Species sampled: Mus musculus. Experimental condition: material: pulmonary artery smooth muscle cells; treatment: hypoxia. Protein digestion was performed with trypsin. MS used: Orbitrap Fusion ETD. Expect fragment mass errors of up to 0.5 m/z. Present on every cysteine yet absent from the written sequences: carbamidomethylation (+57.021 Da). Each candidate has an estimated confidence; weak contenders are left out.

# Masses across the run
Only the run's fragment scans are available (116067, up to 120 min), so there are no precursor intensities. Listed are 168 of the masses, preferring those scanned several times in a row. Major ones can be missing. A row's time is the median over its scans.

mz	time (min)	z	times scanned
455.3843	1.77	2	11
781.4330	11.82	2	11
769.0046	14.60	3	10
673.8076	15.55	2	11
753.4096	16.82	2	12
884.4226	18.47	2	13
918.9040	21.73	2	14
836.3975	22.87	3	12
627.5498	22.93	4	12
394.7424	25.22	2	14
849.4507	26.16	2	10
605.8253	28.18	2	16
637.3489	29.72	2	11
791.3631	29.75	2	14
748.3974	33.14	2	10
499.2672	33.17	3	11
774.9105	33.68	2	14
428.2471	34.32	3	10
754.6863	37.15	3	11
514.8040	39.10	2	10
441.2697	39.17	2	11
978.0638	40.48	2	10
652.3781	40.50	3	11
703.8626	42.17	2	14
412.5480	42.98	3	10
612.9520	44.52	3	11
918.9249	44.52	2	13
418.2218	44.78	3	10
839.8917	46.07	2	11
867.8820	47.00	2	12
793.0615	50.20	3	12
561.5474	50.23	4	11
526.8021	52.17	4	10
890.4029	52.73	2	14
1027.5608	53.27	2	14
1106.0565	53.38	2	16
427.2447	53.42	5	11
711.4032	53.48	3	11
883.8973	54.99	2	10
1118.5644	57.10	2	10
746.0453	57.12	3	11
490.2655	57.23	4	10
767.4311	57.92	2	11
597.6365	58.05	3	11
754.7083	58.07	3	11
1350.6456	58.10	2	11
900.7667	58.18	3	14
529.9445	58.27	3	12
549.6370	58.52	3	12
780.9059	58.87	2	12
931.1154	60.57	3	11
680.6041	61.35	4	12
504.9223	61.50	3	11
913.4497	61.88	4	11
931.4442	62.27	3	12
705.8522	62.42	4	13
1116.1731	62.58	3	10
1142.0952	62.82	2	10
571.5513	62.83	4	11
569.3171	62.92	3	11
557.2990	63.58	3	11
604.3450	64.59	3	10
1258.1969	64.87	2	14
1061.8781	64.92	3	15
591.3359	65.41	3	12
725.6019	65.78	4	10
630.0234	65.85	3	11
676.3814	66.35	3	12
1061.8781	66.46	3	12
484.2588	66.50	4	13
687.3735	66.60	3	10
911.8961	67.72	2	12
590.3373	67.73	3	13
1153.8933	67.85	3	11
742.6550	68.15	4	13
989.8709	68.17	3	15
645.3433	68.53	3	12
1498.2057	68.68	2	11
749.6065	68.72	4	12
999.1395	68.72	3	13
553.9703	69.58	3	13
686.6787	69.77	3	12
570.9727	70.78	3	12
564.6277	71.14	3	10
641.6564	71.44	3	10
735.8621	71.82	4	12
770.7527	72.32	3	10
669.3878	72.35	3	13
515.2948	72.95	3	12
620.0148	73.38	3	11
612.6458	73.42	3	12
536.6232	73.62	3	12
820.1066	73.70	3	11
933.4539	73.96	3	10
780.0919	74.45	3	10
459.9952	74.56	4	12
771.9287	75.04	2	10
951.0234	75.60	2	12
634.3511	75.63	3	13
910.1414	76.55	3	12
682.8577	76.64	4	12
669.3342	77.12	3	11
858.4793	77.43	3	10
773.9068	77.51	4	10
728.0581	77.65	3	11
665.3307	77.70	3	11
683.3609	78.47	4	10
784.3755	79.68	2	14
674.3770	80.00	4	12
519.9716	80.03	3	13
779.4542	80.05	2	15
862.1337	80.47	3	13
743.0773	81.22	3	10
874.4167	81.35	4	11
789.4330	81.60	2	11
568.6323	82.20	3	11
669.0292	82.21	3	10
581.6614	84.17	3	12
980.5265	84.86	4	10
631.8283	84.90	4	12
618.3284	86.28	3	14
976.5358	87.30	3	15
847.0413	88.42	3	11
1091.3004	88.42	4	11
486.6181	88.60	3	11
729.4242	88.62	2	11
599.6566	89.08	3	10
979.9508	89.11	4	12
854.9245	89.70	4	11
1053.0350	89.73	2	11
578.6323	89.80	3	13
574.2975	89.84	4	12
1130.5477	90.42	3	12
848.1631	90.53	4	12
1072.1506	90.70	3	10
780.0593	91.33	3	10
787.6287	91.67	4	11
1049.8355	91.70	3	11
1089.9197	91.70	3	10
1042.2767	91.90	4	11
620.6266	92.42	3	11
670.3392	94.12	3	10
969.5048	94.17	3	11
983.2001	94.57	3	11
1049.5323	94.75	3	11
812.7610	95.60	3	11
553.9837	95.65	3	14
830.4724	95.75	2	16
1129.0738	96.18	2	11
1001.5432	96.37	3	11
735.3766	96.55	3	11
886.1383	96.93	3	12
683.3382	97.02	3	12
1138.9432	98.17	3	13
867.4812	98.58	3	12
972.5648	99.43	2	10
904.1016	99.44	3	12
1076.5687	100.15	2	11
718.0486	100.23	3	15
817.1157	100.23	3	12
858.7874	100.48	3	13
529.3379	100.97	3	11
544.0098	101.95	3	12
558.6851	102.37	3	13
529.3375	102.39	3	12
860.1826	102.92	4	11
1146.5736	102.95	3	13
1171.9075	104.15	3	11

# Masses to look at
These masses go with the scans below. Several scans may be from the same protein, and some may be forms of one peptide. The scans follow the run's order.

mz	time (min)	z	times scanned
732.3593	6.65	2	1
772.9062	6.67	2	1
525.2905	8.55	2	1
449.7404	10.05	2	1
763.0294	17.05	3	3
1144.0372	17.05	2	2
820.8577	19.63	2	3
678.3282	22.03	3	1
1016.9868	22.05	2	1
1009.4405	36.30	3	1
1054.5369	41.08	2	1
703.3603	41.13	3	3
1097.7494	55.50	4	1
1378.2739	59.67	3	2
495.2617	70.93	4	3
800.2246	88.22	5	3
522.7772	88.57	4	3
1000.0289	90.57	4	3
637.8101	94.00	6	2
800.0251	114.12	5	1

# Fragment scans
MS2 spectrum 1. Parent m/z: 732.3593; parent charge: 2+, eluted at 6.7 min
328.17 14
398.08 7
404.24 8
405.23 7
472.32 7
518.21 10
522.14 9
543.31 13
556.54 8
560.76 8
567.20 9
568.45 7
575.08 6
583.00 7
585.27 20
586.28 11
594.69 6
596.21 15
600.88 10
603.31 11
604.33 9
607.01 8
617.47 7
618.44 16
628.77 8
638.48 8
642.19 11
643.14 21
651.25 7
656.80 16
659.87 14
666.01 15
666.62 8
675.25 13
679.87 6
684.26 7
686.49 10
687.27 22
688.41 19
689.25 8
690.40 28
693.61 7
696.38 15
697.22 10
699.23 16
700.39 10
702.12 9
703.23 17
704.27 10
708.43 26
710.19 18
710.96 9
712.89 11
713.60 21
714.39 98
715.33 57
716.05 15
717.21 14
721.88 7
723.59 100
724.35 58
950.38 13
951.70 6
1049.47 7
Top candidate: QGSAAVQNGPAGHNR, very strong, 99%
Peak annotations: y(6) at 651.25 | y(7) at 708.43 | y(9) at 950.38 | y(10) at 1049.47 | y(11)++ at 560.76 | b(7) at 642.19 | b(5)-NH3 at 398.08 | prec-H2O++ at 723.59

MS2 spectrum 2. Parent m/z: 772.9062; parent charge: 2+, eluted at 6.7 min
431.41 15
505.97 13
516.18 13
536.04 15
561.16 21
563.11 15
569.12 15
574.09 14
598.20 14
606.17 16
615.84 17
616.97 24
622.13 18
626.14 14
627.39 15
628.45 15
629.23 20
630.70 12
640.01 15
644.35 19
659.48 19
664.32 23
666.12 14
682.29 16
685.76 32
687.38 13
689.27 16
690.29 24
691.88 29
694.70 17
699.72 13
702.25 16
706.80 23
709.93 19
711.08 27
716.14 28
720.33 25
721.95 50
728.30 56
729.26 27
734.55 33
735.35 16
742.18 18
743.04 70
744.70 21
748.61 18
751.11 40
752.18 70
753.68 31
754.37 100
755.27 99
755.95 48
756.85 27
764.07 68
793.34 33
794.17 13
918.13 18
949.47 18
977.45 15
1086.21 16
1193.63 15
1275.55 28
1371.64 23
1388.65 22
Top candidate: LREHQEALHQQR, very strong, 99%
Peak annotations: y(3) at 431.41 | y(6) at 752.18 | y(10) at 1275.55 | b(5) at 664.32 | b(6) at 793.34 | b(8) at 977.45 | b(11)++ at 685.76 | prec-H2O++ at 764.07 | b(6) 13C at 794.17

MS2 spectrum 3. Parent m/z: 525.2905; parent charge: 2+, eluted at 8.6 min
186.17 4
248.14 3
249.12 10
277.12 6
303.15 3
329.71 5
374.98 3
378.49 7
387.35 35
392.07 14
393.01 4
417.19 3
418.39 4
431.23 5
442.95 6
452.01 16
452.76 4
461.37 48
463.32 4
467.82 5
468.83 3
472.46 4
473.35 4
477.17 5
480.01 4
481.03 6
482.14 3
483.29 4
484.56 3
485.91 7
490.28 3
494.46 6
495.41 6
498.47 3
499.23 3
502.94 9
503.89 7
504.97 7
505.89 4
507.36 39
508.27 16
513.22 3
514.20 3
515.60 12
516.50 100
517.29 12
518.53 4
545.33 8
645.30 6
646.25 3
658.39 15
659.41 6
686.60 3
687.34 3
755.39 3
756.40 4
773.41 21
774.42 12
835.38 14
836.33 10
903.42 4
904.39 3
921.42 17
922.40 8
Top candidate: FEDLNKRK, very strong, 99%
Peak annotations: y(2) at 303.15 | y(3) at 431.23 | y(4) at 545.33 | y(5) at 658.39 | y(5)++ at 329.71 | y(6) at 773.41 | y(6)++ at 387.35 | b(2) at 277.12 | b(3) at 392.07 | b(7) at 903.42 | y(6)-H2O at 755.39 | y(6)-NH3 at 756.40 | a(2) at 249.12 | a(4) at 477.17 | prec-H2O++ at 516.50 | b(3) 13C at 393.01 | y(5) 13C at 659.41 | y(6) 13C at 774.42 | b(7) 13C at 904.39

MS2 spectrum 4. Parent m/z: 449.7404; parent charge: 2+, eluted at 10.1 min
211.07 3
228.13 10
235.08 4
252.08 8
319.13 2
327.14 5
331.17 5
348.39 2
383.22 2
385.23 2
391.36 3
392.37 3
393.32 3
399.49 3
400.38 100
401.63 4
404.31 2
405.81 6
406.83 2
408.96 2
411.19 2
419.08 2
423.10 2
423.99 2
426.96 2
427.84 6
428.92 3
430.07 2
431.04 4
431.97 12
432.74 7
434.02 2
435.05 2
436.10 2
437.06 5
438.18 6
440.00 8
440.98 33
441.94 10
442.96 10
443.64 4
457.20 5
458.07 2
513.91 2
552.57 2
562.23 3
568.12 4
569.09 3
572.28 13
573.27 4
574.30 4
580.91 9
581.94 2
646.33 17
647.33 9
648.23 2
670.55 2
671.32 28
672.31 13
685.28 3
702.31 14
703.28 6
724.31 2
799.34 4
Top candidate: VQVDGPQR, very strong, 99%
Peak annotations: y(4) at 457.20 | y(5) at 572.28 | y(6) at 671.32 | y(7) at 799.34 | b(2) at 228.13 | b(3) at 327.14 | b(7) at 724.31 | b(2)-NH3 at 211.07 | y(7)++ or y(3) at 400.38 | prec-H2O++ at 440.98 | y(5) 13C at 573.27 | y(6) 13C at 672.31

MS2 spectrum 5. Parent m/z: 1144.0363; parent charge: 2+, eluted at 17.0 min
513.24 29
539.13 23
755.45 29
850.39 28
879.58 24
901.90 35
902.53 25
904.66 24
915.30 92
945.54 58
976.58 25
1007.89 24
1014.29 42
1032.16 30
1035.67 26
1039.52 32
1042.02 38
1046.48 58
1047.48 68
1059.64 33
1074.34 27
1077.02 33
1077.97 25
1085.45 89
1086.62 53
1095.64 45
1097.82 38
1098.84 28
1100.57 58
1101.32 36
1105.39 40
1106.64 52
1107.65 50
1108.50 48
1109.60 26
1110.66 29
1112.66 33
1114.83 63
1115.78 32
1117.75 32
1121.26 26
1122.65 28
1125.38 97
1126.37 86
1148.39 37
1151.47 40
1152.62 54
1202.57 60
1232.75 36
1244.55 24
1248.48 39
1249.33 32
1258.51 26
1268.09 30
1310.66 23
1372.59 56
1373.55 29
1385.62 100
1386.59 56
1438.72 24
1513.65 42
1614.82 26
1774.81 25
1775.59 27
Top candidate: IGKVDCTQHYAVCSEHQVR, very strong, 99%
Peak annotations: y(4) at 539.13 | y(6) at 755.45 | y(7) at 915.30 | y(8) at 1014.29 | y(9) at 1085.45 | y(10) at 1248.48 | y(11) at 1385.62 | y(12) at 1513.65 | y(13) at 1614.82 | y(14) at 1774.81 | y(15)++ at 945.54 | b(5) at 513.24 | b(8) at 902.53 | b(9) at 1039.52 | b(10) at 1202.57 | b(12) at 1372.59 | y(9) 13C at 1086.62 | y(10) 13C at 1249.33 | b(12) 13C at 1373.55 | y(11) 13C at 1386.59

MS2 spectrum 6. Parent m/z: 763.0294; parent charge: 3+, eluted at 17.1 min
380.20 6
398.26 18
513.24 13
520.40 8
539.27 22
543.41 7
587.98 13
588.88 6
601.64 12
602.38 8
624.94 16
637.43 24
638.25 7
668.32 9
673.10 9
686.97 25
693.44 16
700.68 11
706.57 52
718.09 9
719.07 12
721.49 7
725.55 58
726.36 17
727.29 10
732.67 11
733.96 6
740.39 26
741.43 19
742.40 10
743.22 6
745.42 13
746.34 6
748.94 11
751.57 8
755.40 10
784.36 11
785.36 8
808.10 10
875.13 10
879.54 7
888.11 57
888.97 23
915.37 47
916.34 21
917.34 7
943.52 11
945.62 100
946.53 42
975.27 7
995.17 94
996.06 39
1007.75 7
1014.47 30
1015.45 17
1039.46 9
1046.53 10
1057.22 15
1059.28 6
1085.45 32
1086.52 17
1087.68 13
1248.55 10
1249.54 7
The same neutral mass as scan 5, at another charge and at about the same time. Recurring here: that scan's b(9), y(4), y(6), y(7), y(8), y(9), y(10) and y(15)++.
Top candidate: IGKVDCTQHYAVCSEHQVR, very strong, 99%
Peak annotations: y(4) at 539.27 | y(5) at 668.32 | y(6) at 755.40 | y(7) at 915.37 | y(8) at 1014.47 | y(9) at 1085.45 | y(9)++ at 543.41 | y(10) at 1248.55 | y(10)++ at 624.94 | y(11)++ at 693.44 | y(13)++ at 808.10 | y(14)++ at 888.11 | y(15)++ at 945.62 | y(16)++ at 995.17 | y(17)++ at 1059.28 | y(17)+++ at 706.57 | y(18)+++ at 725.55 | b(4) at 398.26 | b(5) at 513.24 | b(9) at 1039.46 | b(9)++ at 520.40 | b(10)++ at 601.64 | b(11)++ at 637.43 | b(12)++ at 686.97 | b(15)++ at 875.13 | b(16)++ at 943.52 | b(17)++ at 1007.75 | b(18)++ at 1057.22 | b(4)-H2O at 380.20 | y(7) 13C at 916.34 | y(8) 13C at 1015.45 | y(9) 13C at 1086.52 | y(10) 13C at 1249.54

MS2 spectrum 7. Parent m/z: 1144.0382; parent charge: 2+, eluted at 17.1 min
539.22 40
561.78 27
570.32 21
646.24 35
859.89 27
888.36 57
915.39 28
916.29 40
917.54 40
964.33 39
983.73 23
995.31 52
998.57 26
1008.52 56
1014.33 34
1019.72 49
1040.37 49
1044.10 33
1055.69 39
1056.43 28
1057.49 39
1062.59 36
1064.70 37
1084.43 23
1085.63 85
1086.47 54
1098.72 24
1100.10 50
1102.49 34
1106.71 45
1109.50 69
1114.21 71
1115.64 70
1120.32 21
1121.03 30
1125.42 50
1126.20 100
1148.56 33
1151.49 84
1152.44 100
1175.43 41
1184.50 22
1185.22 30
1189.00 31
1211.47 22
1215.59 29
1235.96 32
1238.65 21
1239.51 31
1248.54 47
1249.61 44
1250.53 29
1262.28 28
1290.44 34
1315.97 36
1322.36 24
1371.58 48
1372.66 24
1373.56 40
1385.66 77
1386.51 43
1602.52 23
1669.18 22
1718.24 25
Same precursor as scan 5 and at about the same time. Shared peaks include scan 5's y(4), y(7), y(8), y(9), y(10) and y(11).
Top candidate: IGKVDCTQHYAVCSEHQVR, strong, 90%
Peak annotations: y(4) at 539.22 | y(7) at 915.39 | y(8) at 1014.33 | y(9) at 1085.63 | y(10) at 1248.54 | y(11) at 1385.66 | b(10)-H2O at 1184.50 | b(14)-NH3 at 1602.52 | y(9) 13C at 1086.47 | y(10) 13C at 1249.61 | y(11) 13C at 1386.51

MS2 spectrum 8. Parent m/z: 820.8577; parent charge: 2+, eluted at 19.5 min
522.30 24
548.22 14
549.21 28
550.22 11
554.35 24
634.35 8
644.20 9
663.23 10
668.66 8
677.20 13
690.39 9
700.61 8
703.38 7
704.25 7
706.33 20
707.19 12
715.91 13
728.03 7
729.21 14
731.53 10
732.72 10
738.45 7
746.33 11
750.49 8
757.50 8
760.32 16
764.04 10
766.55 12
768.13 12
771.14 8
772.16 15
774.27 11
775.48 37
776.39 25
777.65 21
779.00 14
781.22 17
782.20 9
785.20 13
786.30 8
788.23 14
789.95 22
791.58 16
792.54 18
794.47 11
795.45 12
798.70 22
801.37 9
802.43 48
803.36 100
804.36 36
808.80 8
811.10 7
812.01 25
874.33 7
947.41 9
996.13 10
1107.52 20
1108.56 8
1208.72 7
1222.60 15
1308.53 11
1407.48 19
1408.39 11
Top candidate: GTEMDCPRETMVSK, very strong, 99%
Peak annotations: y(9) at 1107.52 | y(9)++ at 554.35 | y(10) at 1222.60 | y(13)++ at 792.54 | b(11) at 1308.53 | b(12) at 1407.48 | y(5)-NH3 at 548.22 | b(8) or y(8) at 947.41 | prec-H2O++ at 812.01 | y(9) 13C at 1108.56 | b(12) 13C at 1408.39

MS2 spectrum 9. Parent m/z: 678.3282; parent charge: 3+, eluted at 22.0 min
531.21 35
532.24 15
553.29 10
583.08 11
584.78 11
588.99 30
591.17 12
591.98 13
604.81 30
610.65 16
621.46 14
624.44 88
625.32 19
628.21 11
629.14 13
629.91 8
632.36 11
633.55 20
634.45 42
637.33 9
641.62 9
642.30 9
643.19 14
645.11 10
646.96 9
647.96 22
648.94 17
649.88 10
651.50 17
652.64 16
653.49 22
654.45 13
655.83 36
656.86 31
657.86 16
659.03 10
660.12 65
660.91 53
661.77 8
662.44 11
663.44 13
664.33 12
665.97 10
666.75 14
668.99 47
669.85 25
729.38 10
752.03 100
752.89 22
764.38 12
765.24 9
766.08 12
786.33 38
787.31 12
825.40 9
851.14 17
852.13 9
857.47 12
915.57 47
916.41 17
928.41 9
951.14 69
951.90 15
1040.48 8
Top candidate: HSNPRAEAELAAGPTPTEAN, very strong, 99%
Peak annotations: y(5) at 531.21 | y(6) at 632.36 | y(7) at 729.38 | y(8) at 786.33 | y(9) at 857.47 | y(10) at 928.41 | b(6) at 663.44 | b(10)++ at 553.29 | b(11)++ at 588.99 | b(12)++ at 624.44 | b(15)++ at 752.03 | b(17)++ at 851.14 | b(18)++ at 915.57 | b(19)++ at 951.14 | b(19)+++ at 634.45 | y(5) 13C at 532.24 | y(8) 13C at 787.31

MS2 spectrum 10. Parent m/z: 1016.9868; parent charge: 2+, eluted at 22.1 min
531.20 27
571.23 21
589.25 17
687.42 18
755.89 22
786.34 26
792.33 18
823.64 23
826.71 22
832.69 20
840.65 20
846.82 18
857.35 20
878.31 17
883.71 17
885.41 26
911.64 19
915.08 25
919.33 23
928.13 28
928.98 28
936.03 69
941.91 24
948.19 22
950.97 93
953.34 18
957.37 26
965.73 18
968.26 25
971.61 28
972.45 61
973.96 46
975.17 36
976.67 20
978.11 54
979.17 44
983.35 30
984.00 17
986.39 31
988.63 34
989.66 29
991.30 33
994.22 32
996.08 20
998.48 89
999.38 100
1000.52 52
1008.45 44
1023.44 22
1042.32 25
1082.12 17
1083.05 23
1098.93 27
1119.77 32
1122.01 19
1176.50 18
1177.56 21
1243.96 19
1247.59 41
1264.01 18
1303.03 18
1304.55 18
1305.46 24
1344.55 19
The same neutral mass as scan 9, at another charge and at about the same time. Recurring here: that scan's b(19)++, y(5), y(8) and y(9).
Top candidate: HSNPRAEAELAAGPTPTEAN, strong, 90%
Peak annotations: y(5) at 531.20 | y(8) at 786.34 | y(9) at 857.35 | b(7) at 792.33 | b(11) at 1176.50 | b(12) at 1247.59 | b(13) at 1304.55 | b(19)++ at 950.97 | y(11)-H2O at 1023.44

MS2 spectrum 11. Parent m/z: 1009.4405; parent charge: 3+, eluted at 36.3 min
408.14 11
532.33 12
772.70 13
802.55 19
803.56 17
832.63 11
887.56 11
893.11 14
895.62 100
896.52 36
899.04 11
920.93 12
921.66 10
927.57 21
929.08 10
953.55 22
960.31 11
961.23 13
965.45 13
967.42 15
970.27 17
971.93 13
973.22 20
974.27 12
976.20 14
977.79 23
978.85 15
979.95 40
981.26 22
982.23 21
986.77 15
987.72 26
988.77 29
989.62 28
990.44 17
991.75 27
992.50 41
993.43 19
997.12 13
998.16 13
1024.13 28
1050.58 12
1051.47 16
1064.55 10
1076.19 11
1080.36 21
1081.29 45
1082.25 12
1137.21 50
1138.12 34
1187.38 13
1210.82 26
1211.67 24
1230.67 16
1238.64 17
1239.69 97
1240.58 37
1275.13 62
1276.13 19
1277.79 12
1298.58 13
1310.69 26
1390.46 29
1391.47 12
Top candidate: CSCAAGFLLAADGKHCEDVNECETRR, strong, 90%
Peak annotations: y(14)++ at 895.62 | y(16)++ at 988.77 | y(17)++ at 1024.13 | y(19)++ at 1137.21 | y(20)++ at 1210.82 | y(24)++ at 1390.46 | b(3) at 408.14 | b(10) at 1051.47 | y(8)++ or b(5)-H2O at 532.33

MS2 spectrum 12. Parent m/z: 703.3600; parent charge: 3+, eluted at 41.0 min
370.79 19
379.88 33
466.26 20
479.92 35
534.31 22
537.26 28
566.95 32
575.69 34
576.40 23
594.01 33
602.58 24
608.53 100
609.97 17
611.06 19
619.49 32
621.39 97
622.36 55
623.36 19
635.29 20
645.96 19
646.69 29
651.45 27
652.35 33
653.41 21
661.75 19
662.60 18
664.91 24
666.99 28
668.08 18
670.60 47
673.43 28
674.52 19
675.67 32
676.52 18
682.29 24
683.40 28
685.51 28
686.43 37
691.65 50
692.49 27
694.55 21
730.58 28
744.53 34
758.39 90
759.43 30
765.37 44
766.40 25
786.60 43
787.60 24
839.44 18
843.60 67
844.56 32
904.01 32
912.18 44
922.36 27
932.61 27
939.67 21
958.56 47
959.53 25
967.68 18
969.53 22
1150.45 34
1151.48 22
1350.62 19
Top candidate: VGEHNGGRDLDSLHSFVLR, very strong, 99%
Peak annotations: y(4) at 534.31 | y(5) at 621.39 | y(6) at 758.39 | y(6)++ at 379.88 | y(8) at 958.56 | y(8)++ at 479.92 | y(10)++ at 594.01 | y(14)++ at 786.60 | y(15)++ at 843.60 | y(16)++ at 912.18 | y(16)+++ at 608.53 | y(18)+++ at 670.60 | b(9) at 922.36 | b(11) at 1150.45 | b(11)++ at 575.69 | b(12)++ at 619.49 | b(13) at 1350.62 | b(13)++ at 675.67 | b(14)++ at 744.53 | b(11)-H2O++ at 566.95 | b(13)-H2O++ at 666.99 | b(5) or y(9)++ at 537.26 | b(18)++ or y(17)-H2O++ at 967.68 | y(6) 13C at 759.43 | y(8) 13C at 959.53 | b(11) 13C at 1151.48

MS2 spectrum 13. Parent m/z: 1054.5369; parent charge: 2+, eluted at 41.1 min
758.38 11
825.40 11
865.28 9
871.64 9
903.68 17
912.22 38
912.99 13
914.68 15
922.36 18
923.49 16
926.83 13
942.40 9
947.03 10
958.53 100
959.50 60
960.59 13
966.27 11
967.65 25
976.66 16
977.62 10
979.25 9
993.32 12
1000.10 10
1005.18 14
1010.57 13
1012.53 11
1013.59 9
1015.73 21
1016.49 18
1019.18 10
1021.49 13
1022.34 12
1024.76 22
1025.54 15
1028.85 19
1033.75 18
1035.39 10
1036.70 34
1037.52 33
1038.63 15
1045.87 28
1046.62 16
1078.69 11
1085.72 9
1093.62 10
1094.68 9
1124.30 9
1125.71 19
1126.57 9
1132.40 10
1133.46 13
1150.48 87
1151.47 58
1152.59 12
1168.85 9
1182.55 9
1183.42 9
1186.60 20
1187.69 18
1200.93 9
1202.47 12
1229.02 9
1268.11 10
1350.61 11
The same neutral mass as scan 12, at another charge and at about the same time. Shared peaks include that scan's b(9), b(11), b(13), y(6), y(8) and y(16)++.
Top candidate: VGEHNGGRDLDSLHSFVLR, very strong, 99%
Peak annotations: y(6) at 758.38 | y(7) at 871.64 | y(8) at 958.53 | y(10) at 1186.60 | y(16)++ at 912.22 | b(9) at 922.36 | b(10) at 1035.39 | b(11) at 1150.48 | b(13) at 1350.61 | b(11)-H2O at 1132.40 | b(11)-NH3 at 1133.46 | y(8) 13C at 959.50 | b(11) 13C at 1151.47 | y(10) 13C at 1187.69

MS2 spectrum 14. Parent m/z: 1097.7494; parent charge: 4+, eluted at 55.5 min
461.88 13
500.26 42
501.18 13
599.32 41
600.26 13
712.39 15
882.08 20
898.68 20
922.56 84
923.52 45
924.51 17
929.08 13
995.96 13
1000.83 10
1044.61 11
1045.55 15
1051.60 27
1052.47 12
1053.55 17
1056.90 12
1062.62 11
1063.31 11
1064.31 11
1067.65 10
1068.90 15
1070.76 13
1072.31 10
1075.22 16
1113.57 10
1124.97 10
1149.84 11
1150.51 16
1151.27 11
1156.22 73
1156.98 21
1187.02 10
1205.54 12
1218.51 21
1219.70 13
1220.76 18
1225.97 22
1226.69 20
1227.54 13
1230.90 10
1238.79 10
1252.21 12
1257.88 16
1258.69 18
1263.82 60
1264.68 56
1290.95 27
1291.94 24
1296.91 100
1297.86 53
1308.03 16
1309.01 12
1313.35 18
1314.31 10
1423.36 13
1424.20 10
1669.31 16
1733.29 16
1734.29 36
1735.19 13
Top candidate: VRAEGQSCESNPNLGYPCNHVMLSCCEGEEPLIVPEVR selected as M+1, strong, 85%; none of these, very weak, 15%
Peak annotations: y(4) at 500.26 | y(5) at 599.32 | y(6) at 712.39 | y(8) at 922.56 | y(8)++ at 461.88 | y(9) at 1051.60 | y(22)++ at 1313.35 | y(24)++ at 1423.36 | b(11) at 1218.51 | b(16)++ at 882.08 | b(19)++ at 1067.65 | b(23)++ at 1308.03 | b(30)++ at 1733.29 | b(30)+++ at 1156.22 | b(33)+++ at 1263.82 | b(34)+++ at 1296.91 | y(4) 13C at 501.18 | y(5) 13C at 600.26 | y(8) 13C at 923.52 | y(9) 13C at 1052.47

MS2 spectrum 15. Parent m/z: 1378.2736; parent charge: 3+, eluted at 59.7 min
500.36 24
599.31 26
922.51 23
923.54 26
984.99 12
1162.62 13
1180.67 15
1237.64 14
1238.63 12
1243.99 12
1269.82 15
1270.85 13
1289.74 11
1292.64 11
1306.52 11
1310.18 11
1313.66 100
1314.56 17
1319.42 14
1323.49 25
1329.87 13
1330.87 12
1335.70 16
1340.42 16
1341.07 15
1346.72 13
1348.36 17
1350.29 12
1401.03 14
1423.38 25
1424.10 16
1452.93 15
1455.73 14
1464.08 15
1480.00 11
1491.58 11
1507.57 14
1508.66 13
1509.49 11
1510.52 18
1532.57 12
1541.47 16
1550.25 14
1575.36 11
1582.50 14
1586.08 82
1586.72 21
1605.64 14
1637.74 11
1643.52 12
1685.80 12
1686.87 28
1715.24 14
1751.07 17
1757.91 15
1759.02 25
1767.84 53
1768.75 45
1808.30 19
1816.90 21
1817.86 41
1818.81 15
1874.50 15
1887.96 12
Top candidate: AEGQSCESNPNLGYPCN(deam)HVMLSCCEGEEPLIVPEVR, moderate, 65%; none of these, very weak, 35%
Peak annotations: y(4) at 500.36 | y(5) at 599.31 | y(8) at 922.51 | y(11) at 1237.64 | y(14) at 1686.87 | y(22)++ at 1313.66 | y(24)++ at 1424.10 | y(27)++ at 1586.08 | y(30)++ at 1751.07 | y(32)++ at 1874.50 | b(14) at 1507.57 | b(27)++ at 1541.47 | b(31)++ at 1767.84 | y(10)-H2O at 1162.62 | b(15)-H2O at 1586.72 | b(27)-H2O++ at 1532.57 | b(32)-H2O++ at 1808.30 | y(10) or b(21)++ at 1180.67 | y(11) 13C at 1238.63 | b(14) 13C at 1508.66

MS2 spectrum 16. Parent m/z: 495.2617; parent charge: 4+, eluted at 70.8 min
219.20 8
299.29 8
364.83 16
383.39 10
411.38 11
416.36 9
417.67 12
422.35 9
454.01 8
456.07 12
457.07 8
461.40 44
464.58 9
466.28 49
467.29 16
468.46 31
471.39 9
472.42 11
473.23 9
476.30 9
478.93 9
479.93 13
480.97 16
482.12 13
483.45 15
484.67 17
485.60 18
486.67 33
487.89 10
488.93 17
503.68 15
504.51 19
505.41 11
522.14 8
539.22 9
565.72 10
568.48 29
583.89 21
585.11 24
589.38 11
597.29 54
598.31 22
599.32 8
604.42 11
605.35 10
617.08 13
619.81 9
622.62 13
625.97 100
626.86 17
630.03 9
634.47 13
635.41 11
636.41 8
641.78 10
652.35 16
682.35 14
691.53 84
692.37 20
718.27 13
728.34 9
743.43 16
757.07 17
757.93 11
Top candidate: RLPVMMDEALNYLEKR, very strong, 99%
Peak annotations: y(7)++ at 468.46 | y(9)++ at 568.48 | y(10)++ at 625.97 | y(11)++ at 691.53 | y(11)+++ at 461.40 | y(12)++ at 757.07 | b(4) at 466.28 | b(5) at 597.29 | b(5)++ at 299.29 | b(6) at 728.34 | b(6)++ at 364.83 | b(7)++ at 422.35 | b(8)++ at 486.67 | b(4) 13C at 467.29 | b(5) 13C at 598.31

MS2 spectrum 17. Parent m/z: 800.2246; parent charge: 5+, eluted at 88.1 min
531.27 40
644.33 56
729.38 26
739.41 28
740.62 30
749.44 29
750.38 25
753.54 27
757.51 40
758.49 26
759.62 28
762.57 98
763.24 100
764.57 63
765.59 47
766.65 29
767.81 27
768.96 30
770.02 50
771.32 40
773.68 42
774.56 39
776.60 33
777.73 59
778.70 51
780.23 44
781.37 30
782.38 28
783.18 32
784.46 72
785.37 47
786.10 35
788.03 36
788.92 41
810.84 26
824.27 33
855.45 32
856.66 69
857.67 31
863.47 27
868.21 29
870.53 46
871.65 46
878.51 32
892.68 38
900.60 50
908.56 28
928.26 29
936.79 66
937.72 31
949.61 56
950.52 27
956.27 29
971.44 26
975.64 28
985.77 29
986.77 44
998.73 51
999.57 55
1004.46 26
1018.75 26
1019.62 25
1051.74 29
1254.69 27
Top candidate: SLLGKDVLFLKDCVGPEVENACANPAAGTVILLENLR selected as M+1, weak, 55%; SLLGKDVLFLKDCVGPEVEN(deam)ACANPAAGTVILLENLR, very weak, 15%; SLLGKDVLFLKDCVGPEVENACAN(deam)PAAGTVILLENLR, very weak, 10%; none of these, very weak, 20%
Peak annotations, taking the likeliest candidate: y(4) at 531.27 | y(5) at 644.33 | y(6) at 757.51 | y(7) at 870.53 | y(6)-H2O at 739.41 | y(6) 13C at 758.49

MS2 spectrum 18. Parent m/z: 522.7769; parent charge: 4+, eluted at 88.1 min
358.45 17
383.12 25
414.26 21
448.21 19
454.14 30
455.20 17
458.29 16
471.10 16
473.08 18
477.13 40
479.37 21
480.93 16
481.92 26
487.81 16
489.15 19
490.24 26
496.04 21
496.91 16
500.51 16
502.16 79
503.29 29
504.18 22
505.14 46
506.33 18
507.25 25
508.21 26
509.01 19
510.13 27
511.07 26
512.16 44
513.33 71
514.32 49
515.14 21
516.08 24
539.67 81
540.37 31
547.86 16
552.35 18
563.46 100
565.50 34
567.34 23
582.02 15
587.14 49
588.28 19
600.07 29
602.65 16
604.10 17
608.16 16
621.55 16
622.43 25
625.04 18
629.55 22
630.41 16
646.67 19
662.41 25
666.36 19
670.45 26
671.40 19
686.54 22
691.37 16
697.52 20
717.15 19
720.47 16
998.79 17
Top candidate: HLYEGSASESAEALRKLAR, strong, 90%
Peak annotations: b(3) at 414.26 | b(9)++ at 487.81 | y(11)++ or b(12)-H2O++ at 622.43

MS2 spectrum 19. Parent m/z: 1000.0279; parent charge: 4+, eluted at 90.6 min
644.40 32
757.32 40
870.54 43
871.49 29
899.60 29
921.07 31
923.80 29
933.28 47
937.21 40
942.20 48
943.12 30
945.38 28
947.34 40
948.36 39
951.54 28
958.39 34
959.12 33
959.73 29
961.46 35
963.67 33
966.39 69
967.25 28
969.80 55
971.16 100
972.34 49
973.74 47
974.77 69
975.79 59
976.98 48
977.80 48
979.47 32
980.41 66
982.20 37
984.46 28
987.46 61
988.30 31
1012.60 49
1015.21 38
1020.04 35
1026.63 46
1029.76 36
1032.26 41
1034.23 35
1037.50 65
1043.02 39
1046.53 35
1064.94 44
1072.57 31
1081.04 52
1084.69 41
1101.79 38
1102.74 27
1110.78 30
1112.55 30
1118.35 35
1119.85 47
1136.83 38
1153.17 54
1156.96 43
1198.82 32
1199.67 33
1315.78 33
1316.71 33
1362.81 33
Top candidate: SLLGKDVLFLKDCVGPEVENACANPAAGTVILLENLR selected as M+1, weak, 40%; SLLGKDVLFLKDCVGPEVENACAN(deam)PAAGTVILLENLR, very weak, 20%; SLLGKDVLFLKDCVGPEVEN(deam)ACANPAAGTVILLENLR, very weak, 15%; none of these, very weak, 25%
Peak annotations, taking the likeliest candidate: y(5) at 644.40 | y(7) at 870.54 | y(8) at 969.80 | y(11) at 1198.82 | b(9) at 973.74 | b(24)++ at 1315.78 | y(10)-NH3 at 1110.78 | b(27)-H2O+++ or y(8)-H2O at 951.54 | y(7) 13C at 871.49

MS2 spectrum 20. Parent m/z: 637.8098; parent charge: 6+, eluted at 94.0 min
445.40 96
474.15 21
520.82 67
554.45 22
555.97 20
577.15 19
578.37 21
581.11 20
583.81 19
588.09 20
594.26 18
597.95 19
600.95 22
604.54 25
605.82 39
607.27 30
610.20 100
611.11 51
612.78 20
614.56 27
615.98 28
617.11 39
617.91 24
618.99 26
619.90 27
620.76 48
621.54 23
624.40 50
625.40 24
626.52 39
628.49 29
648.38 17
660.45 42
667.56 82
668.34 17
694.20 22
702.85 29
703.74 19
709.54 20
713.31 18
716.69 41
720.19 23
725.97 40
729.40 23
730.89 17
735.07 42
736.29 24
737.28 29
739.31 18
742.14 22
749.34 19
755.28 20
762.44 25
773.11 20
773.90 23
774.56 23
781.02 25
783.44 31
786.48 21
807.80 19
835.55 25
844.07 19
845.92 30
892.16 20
Top candidate: DFETLENWMLQTLNEEPATPEPEAEPPRAPELK, strong, 90%
Peak annotations: y(6) at 713.31 | y(12)++ at 667.56

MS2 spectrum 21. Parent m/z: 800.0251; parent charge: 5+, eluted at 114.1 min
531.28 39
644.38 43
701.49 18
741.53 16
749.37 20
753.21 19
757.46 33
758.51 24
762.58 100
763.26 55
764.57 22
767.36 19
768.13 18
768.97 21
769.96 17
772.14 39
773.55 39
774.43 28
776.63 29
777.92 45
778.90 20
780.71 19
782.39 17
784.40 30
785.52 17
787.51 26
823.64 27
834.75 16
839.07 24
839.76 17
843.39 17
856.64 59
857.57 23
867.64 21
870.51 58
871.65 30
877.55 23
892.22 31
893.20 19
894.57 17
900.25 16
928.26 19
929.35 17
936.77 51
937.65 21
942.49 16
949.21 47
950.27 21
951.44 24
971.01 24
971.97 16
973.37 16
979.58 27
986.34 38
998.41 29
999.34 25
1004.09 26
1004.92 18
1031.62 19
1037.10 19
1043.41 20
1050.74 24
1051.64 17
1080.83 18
Top candidate: SLLGKDVLFLKDCVGPEVENACANPAAGTVILLENLR, strong, 90%
Peak annotations: y(4) at 531.28 | y(5) at 644.38 | y(6) at 757.46 | y(7) at 870.51 | y(16)++ at 856.64 | y(17)++ at 892.22 | y(18)++ at 949.21 | b(15)++ at 823.64 | b(17)++ at 936.77 | b(18)++ at 986.34 | b(19)++ at 1050.74 | b(21)+++ at 762.58 | y(7) 13C at 871.65

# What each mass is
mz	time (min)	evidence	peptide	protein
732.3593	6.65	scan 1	QGSAAVQNGPAGHNR	Rftn1
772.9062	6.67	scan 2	LREHQEALHQQR	Golim4
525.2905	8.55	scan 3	FEDLNKRK	Gnai2 (or a close relative)
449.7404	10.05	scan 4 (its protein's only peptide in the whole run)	VQVDGPQR	Crim1 (rests on one peptide)
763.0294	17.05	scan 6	IGKVDCTQHYAVCSEHQVR	Txndc5
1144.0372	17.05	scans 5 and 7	IGKVDCTQHYAVCSEHQVR	Txndc5
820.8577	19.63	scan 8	GTEMDCPRETMVSK	Ripk3
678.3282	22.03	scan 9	HSNPRAEAELAAGPTPTEAN	Rftn1
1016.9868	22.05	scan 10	HSNPRAEAELAAGPTPTEAN	Rftn1
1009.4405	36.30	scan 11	CSCAAGFLLAADGKHCEDVNECETRR	Fbln2
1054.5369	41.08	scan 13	VGEHNGGRDLDSLHSFVLR	Txndc5
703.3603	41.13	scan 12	VGEHNGGRDLDSLHSFVLR	Txndc5
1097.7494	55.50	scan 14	VRAEGQSCESNPNLGYPCNHVMLSCCEGEEPLIVPEVR selected as M+1	Fbln2
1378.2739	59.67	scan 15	AEGQSCESNPNLGYPCN(deam)HVMLSCCEGEEPLIVPEVR (uncertain)	Fbln2, if the peptide is right
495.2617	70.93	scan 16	RLPVMMDEALNYLEKR	Alg5
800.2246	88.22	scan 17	SLLGKDVLFLKDCVGPEVENACANPAAGTVILLENLR selected as M+1 (uncertain)	Pgk1, if the peptide is right
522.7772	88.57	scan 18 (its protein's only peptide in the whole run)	HLYEGSASESAEALRKLAR	Apol9b (rests on one peptide)
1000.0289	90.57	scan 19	SLLGKDVLFLKDCVGPEVENACANPAAGTVILLENLR selected as M+1 (only a guess)	Pgk1, if the peptide is right
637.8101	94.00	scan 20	DFETLENWMLQTLNEEPATPEPEAEPPRAPELK	Txndc5
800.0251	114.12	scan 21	SLLGKDVLFLKDCVGPEVENACANPAAGTVILLENLR	Pgk1

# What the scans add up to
- Scans 1, 9 and 10: 2 peptides of Raftlin (Rftn1, Q6A0D4). These scans cover residues 514-528 and 535-554 of its 554 residues.
- Scans 5, 6, 7, 12, 13 and 20: 3 peptides of Thioredoxin domain-containing protein 5 (Txndc5, Q91W90). These scans cover residues 142-174, 228-246 and 393-411 of its 417 residues.
- Scans 11 and 14: 2 peptides of Fibulin-2 (Fbln2, P37889). These scans cover residues 518-555 and 963-988 of its 1221 residues. Scan 15 may belong here too.